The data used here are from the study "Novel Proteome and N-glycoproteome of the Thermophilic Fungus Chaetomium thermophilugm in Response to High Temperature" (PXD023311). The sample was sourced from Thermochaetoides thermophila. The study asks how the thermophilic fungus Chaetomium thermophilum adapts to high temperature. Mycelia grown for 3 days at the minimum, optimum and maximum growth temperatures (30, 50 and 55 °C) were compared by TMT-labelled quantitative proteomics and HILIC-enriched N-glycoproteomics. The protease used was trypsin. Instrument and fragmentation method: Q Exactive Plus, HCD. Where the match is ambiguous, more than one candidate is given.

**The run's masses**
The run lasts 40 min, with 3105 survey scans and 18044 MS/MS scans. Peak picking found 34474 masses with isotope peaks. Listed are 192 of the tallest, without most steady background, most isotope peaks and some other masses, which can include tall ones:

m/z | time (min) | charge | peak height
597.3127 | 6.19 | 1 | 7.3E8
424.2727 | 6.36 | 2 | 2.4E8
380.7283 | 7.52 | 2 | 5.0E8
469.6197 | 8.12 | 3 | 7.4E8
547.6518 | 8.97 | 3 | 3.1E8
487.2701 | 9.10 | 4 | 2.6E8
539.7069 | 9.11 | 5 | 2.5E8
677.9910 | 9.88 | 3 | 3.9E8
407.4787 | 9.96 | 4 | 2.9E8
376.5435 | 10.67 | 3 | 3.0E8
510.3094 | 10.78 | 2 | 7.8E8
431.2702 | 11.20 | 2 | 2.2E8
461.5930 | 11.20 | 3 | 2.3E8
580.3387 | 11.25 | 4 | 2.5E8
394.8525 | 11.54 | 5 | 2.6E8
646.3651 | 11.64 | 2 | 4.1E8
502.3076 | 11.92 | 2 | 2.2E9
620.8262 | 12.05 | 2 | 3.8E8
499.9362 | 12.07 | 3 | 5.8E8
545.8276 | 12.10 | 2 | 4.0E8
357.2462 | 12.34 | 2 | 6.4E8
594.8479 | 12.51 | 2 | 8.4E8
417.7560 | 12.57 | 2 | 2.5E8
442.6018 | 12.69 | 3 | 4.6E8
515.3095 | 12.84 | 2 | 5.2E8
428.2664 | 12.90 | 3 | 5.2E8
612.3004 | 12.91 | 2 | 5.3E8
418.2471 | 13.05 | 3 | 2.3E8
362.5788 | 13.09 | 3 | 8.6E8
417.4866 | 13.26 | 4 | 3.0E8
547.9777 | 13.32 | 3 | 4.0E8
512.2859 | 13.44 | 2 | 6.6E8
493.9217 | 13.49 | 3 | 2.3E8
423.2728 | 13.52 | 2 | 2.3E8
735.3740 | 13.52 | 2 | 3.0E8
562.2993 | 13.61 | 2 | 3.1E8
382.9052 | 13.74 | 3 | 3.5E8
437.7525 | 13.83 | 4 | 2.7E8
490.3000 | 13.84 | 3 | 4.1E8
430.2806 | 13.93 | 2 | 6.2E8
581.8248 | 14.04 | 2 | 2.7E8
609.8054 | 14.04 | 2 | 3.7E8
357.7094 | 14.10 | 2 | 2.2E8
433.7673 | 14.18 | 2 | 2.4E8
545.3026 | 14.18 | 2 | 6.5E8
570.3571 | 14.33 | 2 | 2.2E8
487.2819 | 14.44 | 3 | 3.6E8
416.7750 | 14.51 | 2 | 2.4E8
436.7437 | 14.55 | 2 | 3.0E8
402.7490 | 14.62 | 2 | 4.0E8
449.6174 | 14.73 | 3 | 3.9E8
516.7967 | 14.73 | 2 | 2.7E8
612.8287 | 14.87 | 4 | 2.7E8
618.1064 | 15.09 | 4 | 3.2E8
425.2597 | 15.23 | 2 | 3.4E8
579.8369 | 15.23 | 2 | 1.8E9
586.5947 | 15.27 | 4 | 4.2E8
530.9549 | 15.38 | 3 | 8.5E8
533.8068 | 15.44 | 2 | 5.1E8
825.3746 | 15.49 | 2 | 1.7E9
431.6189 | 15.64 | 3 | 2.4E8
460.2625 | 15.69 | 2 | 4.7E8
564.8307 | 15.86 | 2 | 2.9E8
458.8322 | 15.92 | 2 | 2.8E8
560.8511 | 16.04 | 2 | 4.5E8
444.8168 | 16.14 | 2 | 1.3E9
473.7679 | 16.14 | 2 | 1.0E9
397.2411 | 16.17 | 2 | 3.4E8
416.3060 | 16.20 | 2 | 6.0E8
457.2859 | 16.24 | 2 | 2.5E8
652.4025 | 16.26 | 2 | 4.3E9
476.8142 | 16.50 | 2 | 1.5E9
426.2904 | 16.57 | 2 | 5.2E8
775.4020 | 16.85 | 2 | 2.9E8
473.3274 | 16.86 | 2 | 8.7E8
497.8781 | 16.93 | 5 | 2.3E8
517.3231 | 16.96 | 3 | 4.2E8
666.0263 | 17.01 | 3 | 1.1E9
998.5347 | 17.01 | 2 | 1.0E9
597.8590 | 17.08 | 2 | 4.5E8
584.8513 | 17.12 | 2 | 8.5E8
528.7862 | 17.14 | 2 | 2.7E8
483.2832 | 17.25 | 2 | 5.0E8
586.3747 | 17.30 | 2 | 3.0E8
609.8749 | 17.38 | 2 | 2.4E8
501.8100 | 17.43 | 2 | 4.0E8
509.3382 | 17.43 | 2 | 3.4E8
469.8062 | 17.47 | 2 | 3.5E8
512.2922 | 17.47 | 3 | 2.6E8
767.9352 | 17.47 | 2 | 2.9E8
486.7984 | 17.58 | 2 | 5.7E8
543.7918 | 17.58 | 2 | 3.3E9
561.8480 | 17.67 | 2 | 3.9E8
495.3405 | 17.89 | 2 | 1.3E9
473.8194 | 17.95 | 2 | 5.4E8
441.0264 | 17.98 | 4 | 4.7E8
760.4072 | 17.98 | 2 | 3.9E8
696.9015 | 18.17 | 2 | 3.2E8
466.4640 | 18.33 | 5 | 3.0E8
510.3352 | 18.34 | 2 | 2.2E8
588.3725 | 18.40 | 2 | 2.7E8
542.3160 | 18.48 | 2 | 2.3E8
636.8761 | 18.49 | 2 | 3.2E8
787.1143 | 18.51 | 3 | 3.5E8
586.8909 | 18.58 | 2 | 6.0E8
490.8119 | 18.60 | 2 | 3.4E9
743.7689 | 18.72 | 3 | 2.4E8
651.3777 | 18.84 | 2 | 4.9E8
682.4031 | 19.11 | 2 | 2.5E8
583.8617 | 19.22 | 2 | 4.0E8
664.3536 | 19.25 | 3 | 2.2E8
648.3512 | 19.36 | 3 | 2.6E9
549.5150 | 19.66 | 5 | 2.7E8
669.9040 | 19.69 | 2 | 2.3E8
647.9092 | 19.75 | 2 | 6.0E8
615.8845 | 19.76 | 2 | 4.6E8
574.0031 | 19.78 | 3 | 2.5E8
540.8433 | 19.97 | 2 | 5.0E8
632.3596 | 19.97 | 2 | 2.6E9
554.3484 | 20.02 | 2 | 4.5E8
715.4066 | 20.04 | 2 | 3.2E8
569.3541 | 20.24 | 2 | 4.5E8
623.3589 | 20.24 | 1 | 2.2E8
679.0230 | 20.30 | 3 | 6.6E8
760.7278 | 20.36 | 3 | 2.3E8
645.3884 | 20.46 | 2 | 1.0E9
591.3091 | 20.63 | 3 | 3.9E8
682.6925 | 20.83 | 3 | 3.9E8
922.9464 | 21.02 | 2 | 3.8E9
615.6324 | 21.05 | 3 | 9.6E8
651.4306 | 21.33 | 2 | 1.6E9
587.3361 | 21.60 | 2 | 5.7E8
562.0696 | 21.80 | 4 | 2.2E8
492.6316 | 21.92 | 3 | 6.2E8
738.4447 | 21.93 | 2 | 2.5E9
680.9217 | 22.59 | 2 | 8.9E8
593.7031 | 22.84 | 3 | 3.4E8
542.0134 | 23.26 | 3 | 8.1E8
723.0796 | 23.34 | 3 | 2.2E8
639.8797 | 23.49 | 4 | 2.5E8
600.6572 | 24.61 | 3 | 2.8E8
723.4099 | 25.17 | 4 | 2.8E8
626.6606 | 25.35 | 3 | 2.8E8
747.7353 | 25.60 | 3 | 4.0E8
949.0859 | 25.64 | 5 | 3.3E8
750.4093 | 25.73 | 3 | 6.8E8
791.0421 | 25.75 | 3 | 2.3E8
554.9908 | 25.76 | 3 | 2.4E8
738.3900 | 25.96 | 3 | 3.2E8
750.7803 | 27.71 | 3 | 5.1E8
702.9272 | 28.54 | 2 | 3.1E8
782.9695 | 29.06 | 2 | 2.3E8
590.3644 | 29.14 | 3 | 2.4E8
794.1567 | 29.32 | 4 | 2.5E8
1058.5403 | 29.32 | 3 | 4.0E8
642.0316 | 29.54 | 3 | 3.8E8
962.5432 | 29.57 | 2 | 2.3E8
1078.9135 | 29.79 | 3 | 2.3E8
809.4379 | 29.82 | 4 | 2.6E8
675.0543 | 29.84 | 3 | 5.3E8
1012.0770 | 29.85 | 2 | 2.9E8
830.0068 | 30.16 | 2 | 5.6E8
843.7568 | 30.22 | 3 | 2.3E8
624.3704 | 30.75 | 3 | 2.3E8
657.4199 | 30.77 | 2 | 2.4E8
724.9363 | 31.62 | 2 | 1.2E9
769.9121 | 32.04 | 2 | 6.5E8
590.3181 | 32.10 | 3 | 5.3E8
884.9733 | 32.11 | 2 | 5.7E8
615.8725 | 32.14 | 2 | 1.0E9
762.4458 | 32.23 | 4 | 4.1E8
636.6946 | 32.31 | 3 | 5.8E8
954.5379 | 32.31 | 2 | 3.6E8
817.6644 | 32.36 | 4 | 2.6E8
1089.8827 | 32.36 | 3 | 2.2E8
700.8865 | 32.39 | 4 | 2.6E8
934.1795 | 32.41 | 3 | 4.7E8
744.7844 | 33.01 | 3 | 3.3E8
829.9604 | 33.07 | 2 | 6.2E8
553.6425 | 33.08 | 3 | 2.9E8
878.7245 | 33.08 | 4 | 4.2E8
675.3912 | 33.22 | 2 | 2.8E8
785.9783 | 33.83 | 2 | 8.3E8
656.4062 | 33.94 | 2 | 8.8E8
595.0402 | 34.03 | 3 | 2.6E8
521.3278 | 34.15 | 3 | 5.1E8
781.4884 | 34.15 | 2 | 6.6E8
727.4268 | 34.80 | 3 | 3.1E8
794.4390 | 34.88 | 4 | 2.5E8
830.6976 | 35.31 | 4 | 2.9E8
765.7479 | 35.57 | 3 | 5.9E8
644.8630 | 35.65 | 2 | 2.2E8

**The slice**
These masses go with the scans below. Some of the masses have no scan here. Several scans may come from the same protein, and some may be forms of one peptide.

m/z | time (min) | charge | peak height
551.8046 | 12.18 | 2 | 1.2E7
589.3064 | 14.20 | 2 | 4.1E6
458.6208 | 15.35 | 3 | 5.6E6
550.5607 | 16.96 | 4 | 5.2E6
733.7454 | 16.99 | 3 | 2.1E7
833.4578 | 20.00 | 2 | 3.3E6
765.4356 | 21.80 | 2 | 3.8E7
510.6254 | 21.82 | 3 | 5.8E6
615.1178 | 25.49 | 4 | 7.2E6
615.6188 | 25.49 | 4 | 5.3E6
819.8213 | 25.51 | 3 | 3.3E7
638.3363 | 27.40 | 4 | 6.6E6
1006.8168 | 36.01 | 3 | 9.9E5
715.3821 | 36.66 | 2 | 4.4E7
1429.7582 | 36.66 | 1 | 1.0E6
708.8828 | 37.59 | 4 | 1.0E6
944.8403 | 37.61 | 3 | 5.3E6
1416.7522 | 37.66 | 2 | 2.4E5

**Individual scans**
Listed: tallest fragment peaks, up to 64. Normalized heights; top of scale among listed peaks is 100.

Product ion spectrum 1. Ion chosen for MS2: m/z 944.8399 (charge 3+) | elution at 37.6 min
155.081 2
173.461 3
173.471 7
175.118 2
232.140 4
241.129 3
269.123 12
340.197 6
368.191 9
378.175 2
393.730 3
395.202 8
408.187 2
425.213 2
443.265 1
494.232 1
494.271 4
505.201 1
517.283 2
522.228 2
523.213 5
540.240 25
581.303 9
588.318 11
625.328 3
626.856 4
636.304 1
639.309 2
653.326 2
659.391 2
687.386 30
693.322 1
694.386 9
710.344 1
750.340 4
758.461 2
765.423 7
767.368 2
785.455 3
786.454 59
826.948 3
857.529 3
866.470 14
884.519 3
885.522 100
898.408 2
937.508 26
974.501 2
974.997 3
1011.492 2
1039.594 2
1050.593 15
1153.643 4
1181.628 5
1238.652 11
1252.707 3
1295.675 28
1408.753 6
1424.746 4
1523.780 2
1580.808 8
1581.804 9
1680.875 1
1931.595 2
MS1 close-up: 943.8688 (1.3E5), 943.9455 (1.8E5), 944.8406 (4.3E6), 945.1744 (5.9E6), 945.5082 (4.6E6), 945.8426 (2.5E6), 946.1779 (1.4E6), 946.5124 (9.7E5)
Ranked matches:
1) [+229.1629]-EGTAVVVPGNVGDIGGMIATALSVYGR | almost certain
Assignments:
y1+	175.118
y2+	232.140
y3+	395.202
y4+	494.271
y5+	581.303
y6+	694.386
y7+	765.423
y8+	866.470
y9+	937.508
y10+	1050.593
y11+	1181.628
y12+	1238.652
y13+	1295.675
y14+	1408.753
y15+	1523.780
y16+	1580.808
y20++	974.501
b3+	517.283
b4+	588.318
b5+	687.386
b6+	786.454
b7+	885.522
b9+	1039.594
b10+	1153.643
b11+	1252.707
b13+	1424.746
y3-NH3+	378.175
a5+	659.391
a6+	758.461
a7+	857.529
PG internal	155.081
PGN internal	269.123
VPGN internal	368.191
PGNVG internal	425.213
PGNVGD internal	540.240
y20++ isotope	974.997
y16+ isotope	1581.804

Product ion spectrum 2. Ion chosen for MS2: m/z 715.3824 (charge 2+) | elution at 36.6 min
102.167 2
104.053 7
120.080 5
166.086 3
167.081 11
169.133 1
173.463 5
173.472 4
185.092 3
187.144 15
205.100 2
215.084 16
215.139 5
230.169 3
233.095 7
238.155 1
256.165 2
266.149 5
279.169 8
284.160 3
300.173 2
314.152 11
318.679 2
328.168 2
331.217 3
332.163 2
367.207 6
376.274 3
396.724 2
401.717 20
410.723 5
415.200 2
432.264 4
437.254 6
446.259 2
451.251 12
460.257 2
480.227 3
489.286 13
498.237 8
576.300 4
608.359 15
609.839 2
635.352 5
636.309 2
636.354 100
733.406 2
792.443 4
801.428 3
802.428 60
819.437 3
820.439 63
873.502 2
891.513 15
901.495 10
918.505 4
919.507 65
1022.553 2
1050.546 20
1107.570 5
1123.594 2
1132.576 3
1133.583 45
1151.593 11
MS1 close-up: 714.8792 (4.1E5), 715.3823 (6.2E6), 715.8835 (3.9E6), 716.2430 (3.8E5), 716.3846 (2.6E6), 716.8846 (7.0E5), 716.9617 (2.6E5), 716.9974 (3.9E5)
Ranked matches:
1) [+229.1629]-TTGFPSVMTIF | almost certain
Assignments:
y1+	166.086
y2+	279.169
b1+	331.217
b2+	432.264
b3+	489.286
b4+	636.354
b5+	733.406
b6+	820.439
b7+	919.507
b8+	1050.546
b9+	1151.593
b6-H2O+	802.428
b7-H2O+	901.495
b9-H2O+	1133.583
a4+	608.359
a6+	792.443
a7+	891.513
a8+	1022.553
a9+	1123.594
PS-H2O internal	167.081
PS internal	185.092
TI-CO internal	187.144
MT-CO internal	205.100
MT-H2O internal	215.084
TI internal	215.139
MT internal	233.095
PSV-H2O internal	266.149
PSV internal	284.160
VMT-H2O internal	314.152
VMT internal	332.163
PSVM internal	415.200
M immonium	104.053
F immonium	120.080
cleaved tag	230.169

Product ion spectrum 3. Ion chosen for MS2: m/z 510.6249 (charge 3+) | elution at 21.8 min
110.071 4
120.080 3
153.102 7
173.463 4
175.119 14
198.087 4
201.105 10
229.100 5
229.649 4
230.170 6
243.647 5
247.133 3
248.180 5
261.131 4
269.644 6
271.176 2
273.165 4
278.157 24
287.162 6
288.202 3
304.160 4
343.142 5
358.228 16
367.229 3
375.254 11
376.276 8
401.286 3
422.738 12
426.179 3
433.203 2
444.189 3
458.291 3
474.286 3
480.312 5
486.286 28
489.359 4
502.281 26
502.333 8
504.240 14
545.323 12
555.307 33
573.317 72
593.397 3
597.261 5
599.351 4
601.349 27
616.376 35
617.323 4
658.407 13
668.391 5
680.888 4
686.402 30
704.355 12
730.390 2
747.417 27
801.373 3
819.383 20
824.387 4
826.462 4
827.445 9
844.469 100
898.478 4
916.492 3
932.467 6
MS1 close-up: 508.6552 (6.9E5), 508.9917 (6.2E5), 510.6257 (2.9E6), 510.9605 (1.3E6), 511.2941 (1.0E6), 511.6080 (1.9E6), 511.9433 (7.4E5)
Ranked matches:
1) [+229.1629]-QQSLPMNTIIR | almost certain
Assignments:
y1+	175.119
y2+	288.202
y3+	401.286
y4+	502.333
y5+	616.376
y6+	747.417
y7+	844.469
y7++	422.738
b1+	358.228
b2+	486.286
b3+	573.317
b4+	686.402
y2-NH3+	271.176
y5-NH3+	599.351
y6-NH3+	730.390
y7-H2O+	826.462
y7-NH3+	827.445
b3-H2O+	555.307
b4-H2O+	668.391
a2+	458.291
a3+	545.323
a4+	658.407
PM-CO internal	201.105
PM internal	229.100
PMN internal	343.142
PMNT internal	444.189
cleaved tag	230.170

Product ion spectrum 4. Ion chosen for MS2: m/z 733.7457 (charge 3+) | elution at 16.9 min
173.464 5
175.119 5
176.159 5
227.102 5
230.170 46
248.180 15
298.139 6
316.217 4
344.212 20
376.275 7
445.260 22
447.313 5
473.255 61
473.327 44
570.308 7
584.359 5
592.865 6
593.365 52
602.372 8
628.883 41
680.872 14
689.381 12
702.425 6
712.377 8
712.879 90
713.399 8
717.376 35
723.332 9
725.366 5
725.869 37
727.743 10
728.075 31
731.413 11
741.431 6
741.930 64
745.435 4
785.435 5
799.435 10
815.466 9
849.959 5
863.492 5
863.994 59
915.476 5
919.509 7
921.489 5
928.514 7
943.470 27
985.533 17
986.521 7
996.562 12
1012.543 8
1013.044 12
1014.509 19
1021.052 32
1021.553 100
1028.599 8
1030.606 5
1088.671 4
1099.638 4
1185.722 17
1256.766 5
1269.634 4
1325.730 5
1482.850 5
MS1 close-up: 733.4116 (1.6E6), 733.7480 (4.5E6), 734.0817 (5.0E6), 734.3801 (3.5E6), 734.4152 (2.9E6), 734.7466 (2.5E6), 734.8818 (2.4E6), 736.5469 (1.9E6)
Ranked matches:
1) [+229.1629]-NEPFPEAPK[+229.1629]EEPK[+229.1629] | almost certain
Assignments:
y1+	376.275
y2+	473.327
y3+	602.372
y4+	731.413
y5+	1088.671
y6+	1185.722
y6++	593.365
y7+	1256.766
y7++	628.883
y9+	1482.850
y9++	741.930
y10++	815.466
y11++	863.994
y12++	928.514
b1+	344.212
b2+	473.255
b3+	570.308
b4+	717.376
b6+	943.470
b7+	1014.509
b10++	799.435
y3-H2O+	584.359
y4-H2O+	713.399
y12-H2O++	919.509
a1+	316.217
a2+	445.260
a4+	689.381
a6+	915.476
precursor-H2O+++	727.743
precursor-NH3+++	728.075
EP internal	227.102
PEA internal	298.139
cleaved tag	230.170

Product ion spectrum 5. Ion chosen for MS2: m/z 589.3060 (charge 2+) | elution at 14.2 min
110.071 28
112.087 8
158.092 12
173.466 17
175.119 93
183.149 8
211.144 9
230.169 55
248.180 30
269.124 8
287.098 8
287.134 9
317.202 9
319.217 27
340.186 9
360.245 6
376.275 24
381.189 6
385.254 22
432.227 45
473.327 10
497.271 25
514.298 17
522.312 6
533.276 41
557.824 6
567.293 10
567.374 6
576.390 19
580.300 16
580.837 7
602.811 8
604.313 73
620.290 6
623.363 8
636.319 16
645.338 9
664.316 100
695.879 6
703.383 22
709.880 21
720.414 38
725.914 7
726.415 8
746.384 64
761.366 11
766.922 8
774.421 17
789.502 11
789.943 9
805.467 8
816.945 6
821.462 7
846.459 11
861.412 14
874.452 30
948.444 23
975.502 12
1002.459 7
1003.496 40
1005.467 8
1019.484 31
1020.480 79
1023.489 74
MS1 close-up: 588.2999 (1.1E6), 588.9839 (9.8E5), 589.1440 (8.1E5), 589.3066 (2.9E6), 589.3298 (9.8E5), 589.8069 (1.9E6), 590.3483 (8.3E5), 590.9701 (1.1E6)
Ranked matches:
1) [+229.1629]-SDTMPLER | almost certain
Assignments:
y1+	175.119
y4+	514.298
y5+	645.338
y6+	746.384
y7+	861.412
b1+	317.202
b2+	432.227
b3+	533.276
b4+	664.316
b5+	761.366
b6+	874.452
b7+	1003.496
y1-NH3+	158.092
y2-NH3+	287.134
y4-NH3+	497.271
a4+	636.319
a6+	846.459
a7+	975.502
precursor-H2O++	580.300
PLE internal	340.186
R-NH3 immonium	112.087
cleaved tag	230.169

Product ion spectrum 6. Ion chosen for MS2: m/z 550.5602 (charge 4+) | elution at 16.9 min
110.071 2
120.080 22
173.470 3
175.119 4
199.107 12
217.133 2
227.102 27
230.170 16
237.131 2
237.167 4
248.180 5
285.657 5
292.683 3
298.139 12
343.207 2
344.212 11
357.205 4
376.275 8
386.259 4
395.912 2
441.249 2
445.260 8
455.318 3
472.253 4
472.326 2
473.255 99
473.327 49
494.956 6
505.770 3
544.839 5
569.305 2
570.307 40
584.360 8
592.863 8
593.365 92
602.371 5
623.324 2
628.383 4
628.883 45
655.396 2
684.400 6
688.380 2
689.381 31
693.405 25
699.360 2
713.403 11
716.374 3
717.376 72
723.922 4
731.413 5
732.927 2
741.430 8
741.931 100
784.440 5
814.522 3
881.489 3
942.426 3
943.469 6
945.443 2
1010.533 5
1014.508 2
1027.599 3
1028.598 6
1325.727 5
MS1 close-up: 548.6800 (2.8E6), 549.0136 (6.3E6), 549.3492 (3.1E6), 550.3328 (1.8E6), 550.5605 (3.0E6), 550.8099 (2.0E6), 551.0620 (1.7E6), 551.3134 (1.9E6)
The same neutral mass as scan 4, at another charge and at about the same time. The peaks in common include that scan's b7+, y1+, y2+, y3+, y4+, y6++, y7++ and y9++.
Ranked matches:
1) [+229.1629]-NEPFPEAPK[+229.1629]EEPK[+229.1629] | almost certain
Assignments:
y1+	376.275
y2+	473.327
y2++	237.167
y3+	602.371
y4+	731.413
y5++	544.839
y6++	593.365
y6+++	395.912
y7++	628.883
y8++	693.405
y9++	741.931
y9+++	494.956
b1+	344.212
b2+	473.255
b3+	570.307
b4+	717.376
b6+	943.469
b7+	1014.508
y2-H2O+	455.318
y3-H2O+	584.360
y3-H2O++	292.683
y4-H2O+	713.403
y4-H2O++	357.205
y8-H2O++	684.400
y9-H2O++	732.927
b4-H2O+	699.360
a2+	445.260
a4+	689.381
EP-CO internal	199.107
EP internal	227.102
PEA internal	298.139
EAPK[+229.1629] internal	655.396
PEAPK[+229.1629]E internal	881.489
F immonium	120.080
cleaved tag	230.170

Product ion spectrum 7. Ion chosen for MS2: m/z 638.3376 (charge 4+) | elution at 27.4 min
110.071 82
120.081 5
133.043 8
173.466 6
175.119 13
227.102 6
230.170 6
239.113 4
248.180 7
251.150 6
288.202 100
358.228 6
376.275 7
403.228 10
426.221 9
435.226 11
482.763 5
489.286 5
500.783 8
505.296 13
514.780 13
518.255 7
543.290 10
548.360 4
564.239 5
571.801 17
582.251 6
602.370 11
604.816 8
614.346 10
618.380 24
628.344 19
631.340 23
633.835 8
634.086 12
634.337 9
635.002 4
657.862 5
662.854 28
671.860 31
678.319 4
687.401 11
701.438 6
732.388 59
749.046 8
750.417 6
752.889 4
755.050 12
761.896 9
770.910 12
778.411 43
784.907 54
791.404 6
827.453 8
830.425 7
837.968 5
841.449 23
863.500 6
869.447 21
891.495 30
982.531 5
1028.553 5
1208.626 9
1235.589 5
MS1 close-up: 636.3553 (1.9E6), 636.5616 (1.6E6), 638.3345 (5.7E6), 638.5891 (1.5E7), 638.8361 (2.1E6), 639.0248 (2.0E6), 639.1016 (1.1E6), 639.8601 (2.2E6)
Ranked matches:
1) [+229.1629]-QFLC[+57.0215]IHGGLSPELHTLDDLR | almost certain
Assignments:
y1+	175.119
y2+	288.202
y3+	403.228
y4+	518.255
y5+	631.340
y6+	732.388
y7+	869.447
y7++	435.226
y8+	982.531
y10+	1208.626
y10++	604.816
y14++	761.896
y15++	830.425
b1+	358.228
b2+	505.296
b3+	618.380
b4+	778.411
b5+	891.495
b6+	1028.553
b6++	514.780
b7++	543.290
b8++	571.801
b9++	628.344
b10++	671.860
b12++	784.907
b13++	841.449
b18+++	755.050
y7-H2O++	426.221
y8-H2O++	482.763
y14-H2O++	752.889
b10-H2O++	662.854
a4+	750.417
a5+	863.500
precursor-H2O++++	633.835
precursor-NH3++++	634.086
PE internal	227.102
HT internal	239.113
IH internal	251.150
H immonium	110.071
F immonium	120.081
C(cam) immonium	133.043
cleaved tag	230.170
precursor-NH3++++ isotope	634.337

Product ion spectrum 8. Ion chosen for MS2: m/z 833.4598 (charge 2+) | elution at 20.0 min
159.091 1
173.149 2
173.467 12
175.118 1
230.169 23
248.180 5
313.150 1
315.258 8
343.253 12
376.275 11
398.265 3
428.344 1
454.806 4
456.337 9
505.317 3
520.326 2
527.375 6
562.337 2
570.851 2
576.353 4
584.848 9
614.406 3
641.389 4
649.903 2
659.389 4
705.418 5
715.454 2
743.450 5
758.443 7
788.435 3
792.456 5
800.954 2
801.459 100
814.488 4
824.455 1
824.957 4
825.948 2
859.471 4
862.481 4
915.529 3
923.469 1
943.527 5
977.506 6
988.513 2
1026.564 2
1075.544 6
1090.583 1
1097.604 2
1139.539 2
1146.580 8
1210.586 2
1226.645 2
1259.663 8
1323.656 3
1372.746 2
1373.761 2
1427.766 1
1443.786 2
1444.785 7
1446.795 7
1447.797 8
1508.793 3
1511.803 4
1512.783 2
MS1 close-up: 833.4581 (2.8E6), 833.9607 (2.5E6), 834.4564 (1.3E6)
Ranked matches:
1) [+229.1629]-ILASEAEM[+15.9949]AEK[+229.1629] | almost certain
Assignments:
y1+	376.275
y2+	505.317
y3+	576.353
y6+	923.469
y8+	1139.539
y9+	1210.586
y10+	1323.656
b1+	343.253
b2+	456.337
b3+	527.375
b4+	614.406
b5+	743.450
b6+	814.488
b7+	943.527
y4-CH4SO+	659.389
y5-CH4SO+	788.435
y6-CH4SO+	859.471
y7-CH4SO+	988.513
y8-CH4SO+	1075.544
y9-CH4SO+	1146.580
y10-CH4SO+	1259.663
b8-CH4SO+	1026.564
b9-CH4SO+	1097.604
b10-CH4SO+	1226.645
a1+	315.258
a2+	428.344
a5+	715.454
a7+	915.529
precursor-CH4SO++	801.459
precursor-H2O++	824.455
cleaved tag	230.169

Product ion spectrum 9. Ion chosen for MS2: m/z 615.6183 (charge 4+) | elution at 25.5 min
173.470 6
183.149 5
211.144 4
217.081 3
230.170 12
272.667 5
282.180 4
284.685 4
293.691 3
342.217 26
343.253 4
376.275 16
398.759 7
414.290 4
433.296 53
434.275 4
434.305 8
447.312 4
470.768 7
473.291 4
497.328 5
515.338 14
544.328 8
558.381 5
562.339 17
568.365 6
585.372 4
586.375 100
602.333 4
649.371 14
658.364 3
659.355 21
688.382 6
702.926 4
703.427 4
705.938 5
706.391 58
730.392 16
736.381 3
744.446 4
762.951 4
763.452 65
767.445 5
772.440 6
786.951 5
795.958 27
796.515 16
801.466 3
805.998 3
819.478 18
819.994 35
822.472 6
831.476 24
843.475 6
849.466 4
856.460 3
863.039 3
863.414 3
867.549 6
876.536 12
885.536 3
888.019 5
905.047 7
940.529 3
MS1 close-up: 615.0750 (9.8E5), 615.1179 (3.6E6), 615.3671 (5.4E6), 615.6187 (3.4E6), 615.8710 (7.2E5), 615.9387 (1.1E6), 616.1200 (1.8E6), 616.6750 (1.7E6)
Ranked matches:
1) [+229.1629]-LATAPLAGEK[+229.1629]DLLGSEGK[+229.1629] picked at isotope +2 | almost certain
Assignments:
y1+	376.275
y2+	433.296
y3+	562.339
y4+	649.371
y5+	706.391
y6+	819.478
y9++	702.926
y10++	767.445
y11++	795.958
y12++	831.476
y13++	888.019
b1+	343.253
b2+	414.290
b3+	515.338
b4+	586.375
b6+	796.515
b7+	867.549
b10++	705.938
b11++	763.452
b12++	819.994
b13++	876.536
b14++	905.047
y3-H2O+	544.328
y3-H2O++	272.667
y5-H2O+	688.382
y6-H2O+	801.466
y11-H2O++	786.951
y12-H2O++	822.472
b3-H2O+	497.328
b4-H2O+	568.365
a4+	558.381
PL-CO internal	183.149
PL internal	211.144
SE internal	217.081
APL internal	282.180
K[+229.1629]D internal	473.291
EK[+229.1629]D internal	602.333
GEK[+229.1629]D internal	659.355
cleaved tag	230.170
y9++ isotope	703.427

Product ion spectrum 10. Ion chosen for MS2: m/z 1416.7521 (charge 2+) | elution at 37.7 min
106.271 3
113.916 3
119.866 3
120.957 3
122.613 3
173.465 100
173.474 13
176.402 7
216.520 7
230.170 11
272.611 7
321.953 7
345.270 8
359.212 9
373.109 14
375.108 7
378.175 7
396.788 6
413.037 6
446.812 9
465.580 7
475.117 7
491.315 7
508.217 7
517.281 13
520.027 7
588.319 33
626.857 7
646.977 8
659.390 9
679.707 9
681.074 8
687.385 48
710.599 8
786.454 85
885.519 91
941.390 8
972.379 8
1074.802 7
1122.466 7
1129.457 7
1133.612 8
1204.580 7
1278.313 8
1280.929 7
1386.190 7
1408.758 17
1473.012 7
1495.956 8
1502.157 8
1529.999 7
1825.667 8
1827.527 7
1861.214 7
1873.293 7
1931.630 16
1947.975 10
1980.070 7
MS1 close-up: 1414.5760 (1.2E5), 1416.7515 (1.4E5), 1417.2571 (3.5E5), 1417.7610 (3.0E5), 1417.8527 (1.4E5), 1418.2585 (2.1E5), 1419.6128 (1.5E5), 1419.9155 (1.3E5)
The same neutral mass as scan 1, at another charge and at about the same time. The peaks in common include scan 1's b3+, b4+, b5+, b6+, b7+ and y14+.
Ranked matches:
1) [+229.1629]-EGTAVVVPGNVGDIGGMIATALSVYGR | highly likely
Assignments:
y14+	1408.758
y20+	1947.975
b1+	359.212
b3+	517.281
b4+	588.319
b5+	687.385
b6+	786.454
b7+	885.519
y3-NH3+	378.175
a5+	659.390
cleaved tag	230.170

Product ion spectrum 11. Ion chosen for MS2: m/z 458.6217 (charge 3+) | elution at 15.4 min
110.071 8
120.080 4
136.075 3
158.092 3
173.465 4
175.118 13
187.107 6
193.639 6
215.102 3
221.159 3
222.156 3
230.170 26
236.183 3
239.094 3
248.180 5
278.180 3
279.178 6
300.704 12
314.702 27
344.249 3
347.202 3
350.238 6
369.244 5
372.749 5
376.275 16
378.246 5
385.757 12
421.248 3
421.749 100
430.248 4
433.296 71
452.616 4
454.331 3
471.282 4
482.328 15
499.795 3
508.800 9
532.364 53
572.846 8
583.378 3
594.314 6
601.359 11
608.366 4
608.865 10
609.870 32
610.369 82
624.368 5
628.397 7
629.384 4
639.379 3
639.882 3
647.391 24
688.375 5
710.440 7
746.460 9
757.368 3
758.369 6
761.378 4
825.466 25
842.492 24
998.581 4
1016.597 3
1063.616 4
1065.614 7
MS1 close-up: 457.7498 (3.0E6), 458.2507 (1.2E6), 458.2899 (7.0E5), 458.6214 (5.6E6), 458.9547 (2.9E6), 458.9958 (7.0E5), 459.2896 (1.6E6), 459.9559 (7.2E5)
Ranked matches:
1) [+229.1629]-RIEVDVGK[+229.1629] | almost certain
Assignments:
y1+	376.275
y2+	433.296
y3+	532.364
y4+	647.391
y5+	746.460
b1++	193.639
b3+	628.397
b3++	314.702
b5+	842.492
b5++	421.749
b6++	471.282
b7+	998.581
b7++	499.795
y4-H2O+	629.384
b2-NH3+	482.328
b4-NH3+	710.440
b5-NH3+	825.466
precursor-H2O+++	452.616
VD-CO internal	187.107
VD internal	215.102
cleaved tag	230.170

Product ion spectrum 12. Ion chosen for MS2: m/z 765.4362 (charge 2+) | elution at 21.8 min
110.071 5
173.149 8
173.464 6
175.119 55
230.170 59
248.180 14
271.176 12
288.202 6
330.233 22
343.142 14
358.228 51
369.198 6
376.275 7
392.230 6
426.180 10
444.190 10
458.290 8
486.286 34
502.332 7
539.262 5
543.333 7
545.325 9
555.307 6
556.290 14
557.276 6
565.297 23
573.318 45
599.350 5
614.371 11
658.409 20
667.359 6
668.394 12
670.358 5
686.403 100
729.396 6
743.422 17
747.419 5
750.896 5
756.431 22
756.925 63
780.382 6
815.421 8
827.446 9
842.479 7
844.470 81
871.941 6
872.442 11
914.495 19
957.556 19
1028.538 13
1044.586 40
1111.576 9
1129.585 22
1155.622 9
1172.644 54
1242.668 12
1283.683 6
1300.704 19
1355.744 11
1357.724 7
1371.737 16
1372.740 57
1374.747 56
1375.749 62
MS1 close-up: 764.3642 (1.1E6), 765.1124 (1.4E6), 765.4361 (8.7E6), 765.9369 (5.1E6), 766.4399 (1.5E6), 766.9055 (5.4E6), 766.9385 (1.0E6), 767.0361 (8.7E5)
The same neutral mass as scan 3, in a different charge state and at about the same time. The peaks in common include that scan's b2+, b3+, b4+, y1+, y2+, y4+, y6+ and y7+.
Ranked matches:
1) [+229.1629]-QQSLPMNTIIR | almost certain
Assignments:
y1+	175.119
y2+	288.202
y4+	502.332
y6+	747.419
y7+	844.470
y8+	957.556
y9+	1044.586
y10+	1172.644
b1+	358.228
b2+	486.286
b3+	573.318
b4+	686.403
b6+	914.495
b7+	1028.538
b8+	1129.585
b9+	1242.668
b10+	1355.744
y2-NH3+	271.176
y5-NH3+	599.350
y7-NH3+	827.446
y10-NH3+	1155.622
b3-H2O+	555.307
b3-NH3+	556.290
b4-H2O+	668.394
b8-H2O+	1111.576
a1+	330.233
a2+	458.290
a3+	545.325
a4+	658.409
precursor-H2O++	756.431
precursor-NH3++	756.925
PMN internal	343.142
PMNT internal	444.190
PMNTI internal	557.276
PMNTII internal	670.358
cleaved tag	230.170

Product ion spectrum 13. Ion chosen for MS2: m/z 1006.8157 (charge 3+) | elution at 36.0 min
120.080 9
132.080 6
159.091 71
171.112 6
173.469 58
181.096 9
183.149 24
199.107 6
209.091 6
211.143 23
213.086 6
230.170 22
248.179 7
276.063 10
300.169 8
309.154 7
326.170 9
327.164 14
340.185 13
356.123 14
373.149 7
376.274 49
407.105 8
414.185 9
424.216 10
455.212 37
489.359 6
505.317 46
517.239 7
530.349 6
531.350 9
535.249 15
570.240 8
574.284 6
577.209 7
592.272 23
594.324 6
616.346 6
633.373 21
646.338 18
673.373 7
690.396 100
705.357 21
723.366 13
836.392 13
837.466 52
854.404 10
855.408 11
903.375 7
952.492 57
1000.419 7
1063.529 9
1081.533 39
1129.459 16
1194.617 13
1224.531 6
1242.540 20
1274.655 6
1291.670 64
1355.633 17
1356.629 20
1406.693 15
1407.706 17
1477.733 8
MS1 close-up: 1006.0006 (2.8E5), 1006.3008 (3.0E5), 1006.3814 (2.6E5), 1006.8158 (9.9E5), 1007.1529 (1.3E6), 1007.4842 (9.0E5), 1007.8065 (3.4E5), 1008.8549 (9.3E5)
Ranked matches:
1) EPPTQGLMC[+57.0215]DILWADPLEDFGQEK[+229.1629] | almost certain
Assignments:
y1+	376.274
y2+	505.317
y3+	633.373
y4+	690.396
y5+	837.466
y6+	952.492
y7+	1081.533
y8+	1194.617
y9+	1291.670
y9++	646.338
y10+	1406.693
y11+	1477.733
b7+	723.366
b8+	854.404
b10+	1129.459
b11+	1242.540
b12+	1355.633
y3-NH3+	616.346
y4-NH3+	673.373
y7-H2O+	1063.529
b2-H2O+	209.091
b5-H2O+	535.249
b6-H2O+	592.272
b7-H2O+	705.357
b8-H2O+	836.392
b11-H2O+	1224.531
a2+	199.107
GL internal	171.112
PL-CO internal	183.149
PL internal	211.143
DP internal	213.086
C[+57.0215]D internal	276.063
LW internal	300.169
PTQ-H2O internal	309.154
DPL internal	326.170
PTQ internal	327.164
PLE internal	340.185
WAD internal	373.149
MC[+57.0215]D internal	407.105
PPTQ internal	424.216
DPLE internal	455.212
PPTQGL internal	594.324
F immonium	120.080
W immonium	159.091
cleaved tag	230.170
b8+ isotope	855.408
b12+ isotope	1356.629
y10+ isotope	1407.706

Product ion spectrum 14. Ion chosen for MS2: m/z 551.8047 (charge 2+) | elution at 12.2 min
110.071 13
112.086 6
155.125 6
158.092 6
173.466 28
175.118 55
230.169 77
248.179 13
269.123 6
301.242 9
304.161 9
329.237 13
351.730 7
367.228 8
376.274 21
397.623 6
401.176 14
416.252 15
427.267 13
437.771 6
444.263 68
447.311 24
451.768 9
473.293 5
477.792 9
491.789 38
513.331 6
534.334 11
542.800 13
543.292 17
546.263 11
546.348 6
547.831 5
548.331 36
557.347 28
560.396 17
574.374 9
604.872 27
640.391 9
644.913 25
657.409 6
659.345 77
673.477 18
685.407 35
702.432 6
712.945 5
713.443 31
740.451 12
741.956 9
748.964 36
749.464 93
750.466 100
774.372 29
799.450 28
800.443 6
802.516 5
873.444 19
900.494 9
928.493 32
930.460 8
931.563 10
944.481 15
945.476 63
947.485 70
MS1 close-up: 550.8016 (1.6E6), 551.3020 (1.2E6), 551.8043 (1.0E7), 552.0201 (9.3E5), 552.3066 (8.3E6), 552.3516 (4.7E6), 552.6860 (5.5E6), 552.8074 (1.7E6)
Ranked matches:
1) [+229.1629]-VDLQNER | almost certain
Assignments:
y1+	175.118
y2+	304.161
y4+	546.263
y5+	659.345
y6+	774.372
b1+	329.237
b2+	444.263
b3+	557.347
b4+	685.407
b5+	799.450
b6+	928.493
y1-NH3+	158.092
y3-NH3+	401.176
a1+	301.242
a4+	657.409
a6+	900.494
precursor-H2O++	542.800
precursor-NH3++	543.292
R-NH3 immonium	112.086
cleaved tag	230.169
Probable second peptide in the scan: [+229.1629]-HK[+229.1629]EELIAK[+229.1629] [z=3] - y1+ 376.274, y2+ 447.311, y3+ 560.396, y4+ 673.477, y5+ 802.516, y6+ 931.563

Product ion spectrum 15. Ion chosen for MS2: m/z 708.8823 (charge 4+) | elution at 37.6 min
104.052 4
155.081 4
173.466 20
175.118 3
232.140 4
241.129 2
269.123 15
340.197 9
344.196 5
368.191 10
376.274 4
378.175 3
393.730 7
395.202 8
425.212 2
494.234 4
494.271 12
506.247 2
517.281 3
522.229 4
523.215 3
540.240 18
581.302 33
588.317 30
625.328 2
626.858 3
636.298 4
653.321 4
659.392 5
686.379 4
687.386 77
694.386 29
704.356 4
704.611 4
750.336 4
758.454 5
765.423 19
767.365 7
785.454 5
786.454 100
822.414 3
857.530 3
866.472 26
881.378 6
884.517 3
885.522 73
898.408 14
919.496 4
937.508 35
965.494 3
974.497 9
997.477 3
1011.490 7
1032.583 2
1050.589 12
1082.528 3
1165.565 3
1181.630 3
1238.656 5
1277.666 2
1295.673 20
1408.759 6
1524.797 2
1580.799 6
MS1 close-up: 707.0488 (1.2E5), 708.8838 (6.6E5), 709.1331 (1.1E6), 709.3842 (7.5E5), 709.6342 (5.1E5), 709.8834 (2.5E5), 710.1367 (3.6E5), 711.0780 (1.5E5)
Same neutral mass as scan 1, in a different charge state and at about the same time. The peaks in common include that scan's y9+, y10+, y11+, y12+, y13+, y14+, y16+ and y20++.
Ranked matches:
1) [+229.1629]-EGTAVVVPGNVGDIGGMIATALSVYGR | almost certain
Assignments:
y1+	175.118
y2+	232.140
y3+	395.202
y4+	494.271
y5+	581.302
y6+	694.386
y7+	765.423
y8+	866.472
y9+	937.508
y10+	1050.589
y11+	1181.630
y12+	1238.656
y13+	1295.673
y14+	1408.759
y16+	1580.799
y20++	974.497
b3+	517.281
b4+	588.317
b5+	687.386
b6+	786.454
b7+	885.522
y3-NH3+	378.175
y9-H2O+	919.496
y10-H2O+	1032.583
y13-H2O+	1277.666
y20-H2O++	965.494
a5+	659.392
a6+	758.454
a7+	857.530
PG internal	155.081
PGN internal	269.123
VPGN internal	368.191
PGNVG internal	425.212
PGNVGD internal	540.240
M immonium	104.052

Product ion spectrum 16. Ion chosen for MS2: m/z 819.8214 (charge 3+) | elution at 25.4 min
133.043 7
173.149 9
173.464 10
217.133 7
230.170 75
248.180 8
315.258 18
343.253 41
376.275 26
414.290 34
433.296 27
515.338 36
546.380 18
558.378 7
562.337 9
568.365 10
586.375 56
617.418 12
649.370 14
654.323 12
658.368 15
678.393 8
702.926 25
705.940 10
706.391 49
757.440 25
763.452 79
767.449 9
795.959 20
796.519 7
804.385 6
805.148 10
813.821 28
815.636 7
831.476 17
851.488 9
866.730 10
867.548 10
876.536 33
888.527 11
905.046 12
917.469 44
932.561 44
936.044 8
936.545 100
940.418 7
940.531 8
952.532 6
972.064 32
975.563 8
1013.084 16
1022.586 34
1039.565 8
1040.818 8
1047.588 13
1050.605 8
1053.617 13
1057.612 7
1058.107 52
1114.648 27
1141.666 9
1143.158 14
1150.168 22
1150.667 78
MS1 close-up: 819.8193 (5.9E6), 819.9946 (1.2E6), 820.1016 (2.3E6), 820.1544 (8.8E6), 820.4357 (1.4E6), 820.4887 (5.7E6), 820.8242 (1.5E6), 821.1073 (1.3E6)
Ranked matches:
1) [+229.1629]-LATAPLAGEK[+229.1629]DLLGSEGK[+229.1629] | almost certain
Assignments:
y1+	376.275
y2+	433.296
y3+	562.337
y4+	649.370
y5+	706.391
y7+	932.561
y8+	1047.588
y9++	702.926
y10++	767.449
y11++	795.959
y12++	831.476
y14++	936.545
y15++	972.064
y16++	1022.586
y17++	1058.107
b1+	343.253
b2+	414.290
b3+	515.338
b4+	586.375
b6+	796.519
b7+	867.548
b9+	1053.617
b10++	705.940
b11++	763.452
b13++	876.536
b14++	905.046
b16++	1013.084
b4-H2O+	568.365
a1+	315.258
a4+	558.378
precursor-H2O+++	813.821
cleaved tag	230.170
Probable second peptide in the scan: [+229.1629]-AAAAGSVC[+57.0215]PFSGLSTSM[+15.9949]AGLK[+229.1629] [z=3] - y3+ 546.380, y4+ 617.418, b6+ 658.368, b7+ 757.440, y6+ 851.488, b8+ 917.469, y7+ 952.532, y8+ 1039.565

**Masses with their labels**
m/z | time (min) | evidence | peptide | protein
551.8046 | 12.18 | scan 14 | [+229.1629]-VDLQNER | Serine/threonine-protein phosphatase (G0SGT5)
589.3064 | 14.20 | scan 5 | [+229.1629]-SDTMPLER | Reticulon-like protein (G0S8M4)
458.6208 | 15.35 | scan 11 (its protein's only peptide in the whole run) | [+229.1629]-RIEVDVGK[+229.1629] | Phytocyanin domain-containing protein (G0S736) (rests on one peptide)
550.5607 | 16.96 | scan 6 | [+229.1629]-NEPFPEAPK[+229.1629]EEPK[+229.1629] | Reticulon-like protein (G0S8M4)
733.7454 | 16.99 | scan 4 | [+229.1629]-NEPFPEAPK[+229.1629]EEPK[+229.1629] | Reticulon-like protein (G0S8M4)
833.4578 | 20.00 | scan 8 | [+229.1629]-ILASEAEM[+15.9949]AEK[+229.1629] | Prohibitin-like protein (G0SAB8)
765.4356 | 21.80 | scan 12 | [+229.1629]-QQSLPMNTIIR | Prohibitin-like protein (G0SAB8)
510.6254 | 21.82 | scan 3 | [+229.1629]-QQSLPMNTIIR | Prohibitin-like protein (G0SAB8)
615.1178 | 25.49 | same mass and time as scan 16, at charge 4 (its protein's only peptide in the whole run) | [+229.1629]-LATAPLAGEK[+229.1629]DLLGSEGK[+229.1629] | Eukaryotic translation initiation factor 3 subunit F (G0SDJ3) (rests on one peptide)
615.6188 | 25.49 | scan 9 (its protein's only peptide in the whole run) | [+229.1629]-LATAPLAGEK[+229.1629]DLLGSEGK[+229.1629] picked at isotope +2 | Eukaryotic translation initiation factor 3 subunit F (G0SDJ3) (rests on one peptide)
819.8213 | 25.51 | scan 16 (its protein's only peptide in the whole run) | [+229.1629]-LATAPLAGEK[+229.1629]DLLGSEGK[+229.1629] | Eukaryotic translation initiation factor 3 subunit F (G0SDJ3) (rests on one peptide)
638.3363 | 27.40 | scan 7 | [+229.1629]-QFLC[+57.0215]IHGGLSPELHTLDDLR | Serine/threonine-protein phosphatase (G0SGT5)
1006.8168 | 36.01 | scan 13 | EPPTQGLMC[+57.0215]DILWADPLEDFGQEK[+229.1629] | Serine/threonine-protein phosphatase (G0SGT5)
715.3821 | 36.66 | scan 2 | [+229.1629]-TTGFPSVMTIF | Serine/threonine-protein phosphatase (G0SGT5)
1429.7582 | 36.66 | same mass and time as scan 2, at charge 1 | [+229.1629]-TTGFPSVMTIF | Serine/threonine-protein phosphatase (G0SGT5)
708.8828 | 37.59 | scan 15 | [+229.1629]-EGTAVVVPGNVGDIGGMIATALSVYGR | Prohibitin-like protein (G0SAB8)
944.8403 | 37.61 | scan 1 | [+229.1629]-EGTAVVVPGNVGDIGGMIATALSVYGR | Prohibitin-like protein (G0SAB8)
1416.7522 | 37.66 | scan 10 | [+229.1629]-EGTAVVVPGNVGDIGGMIATALSVYGR | Prohibitin-like protein (G0SAB8)

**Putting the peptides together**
- Scans 1, 3, 8, 10, 12 and 15: 3 peptides of Prohibitin-like protein (CTHT_0041710, G0SAB8, Chaetomium thermophilum). These scans cover residues 81-91, 278-288 and 346-372 of its 421 residues.
- Scans 2, 7, 13 and 14: 4 peptides of Serine/threonine-protein phosphatase (CTHT_0067500, G0SGT5, Chaetomium thermophilum). These scans cover residues 235-254, 261-284, 337-347 and 514-520 of its 562 residues.
- Scans 4, 5 and 6: 2 peptides of Reticulon-like protein (CTHT_0038600, G0S8M4, Chaetomium thermophilum). These scans cover residues 80-87 and 325-337 of its 358 residues.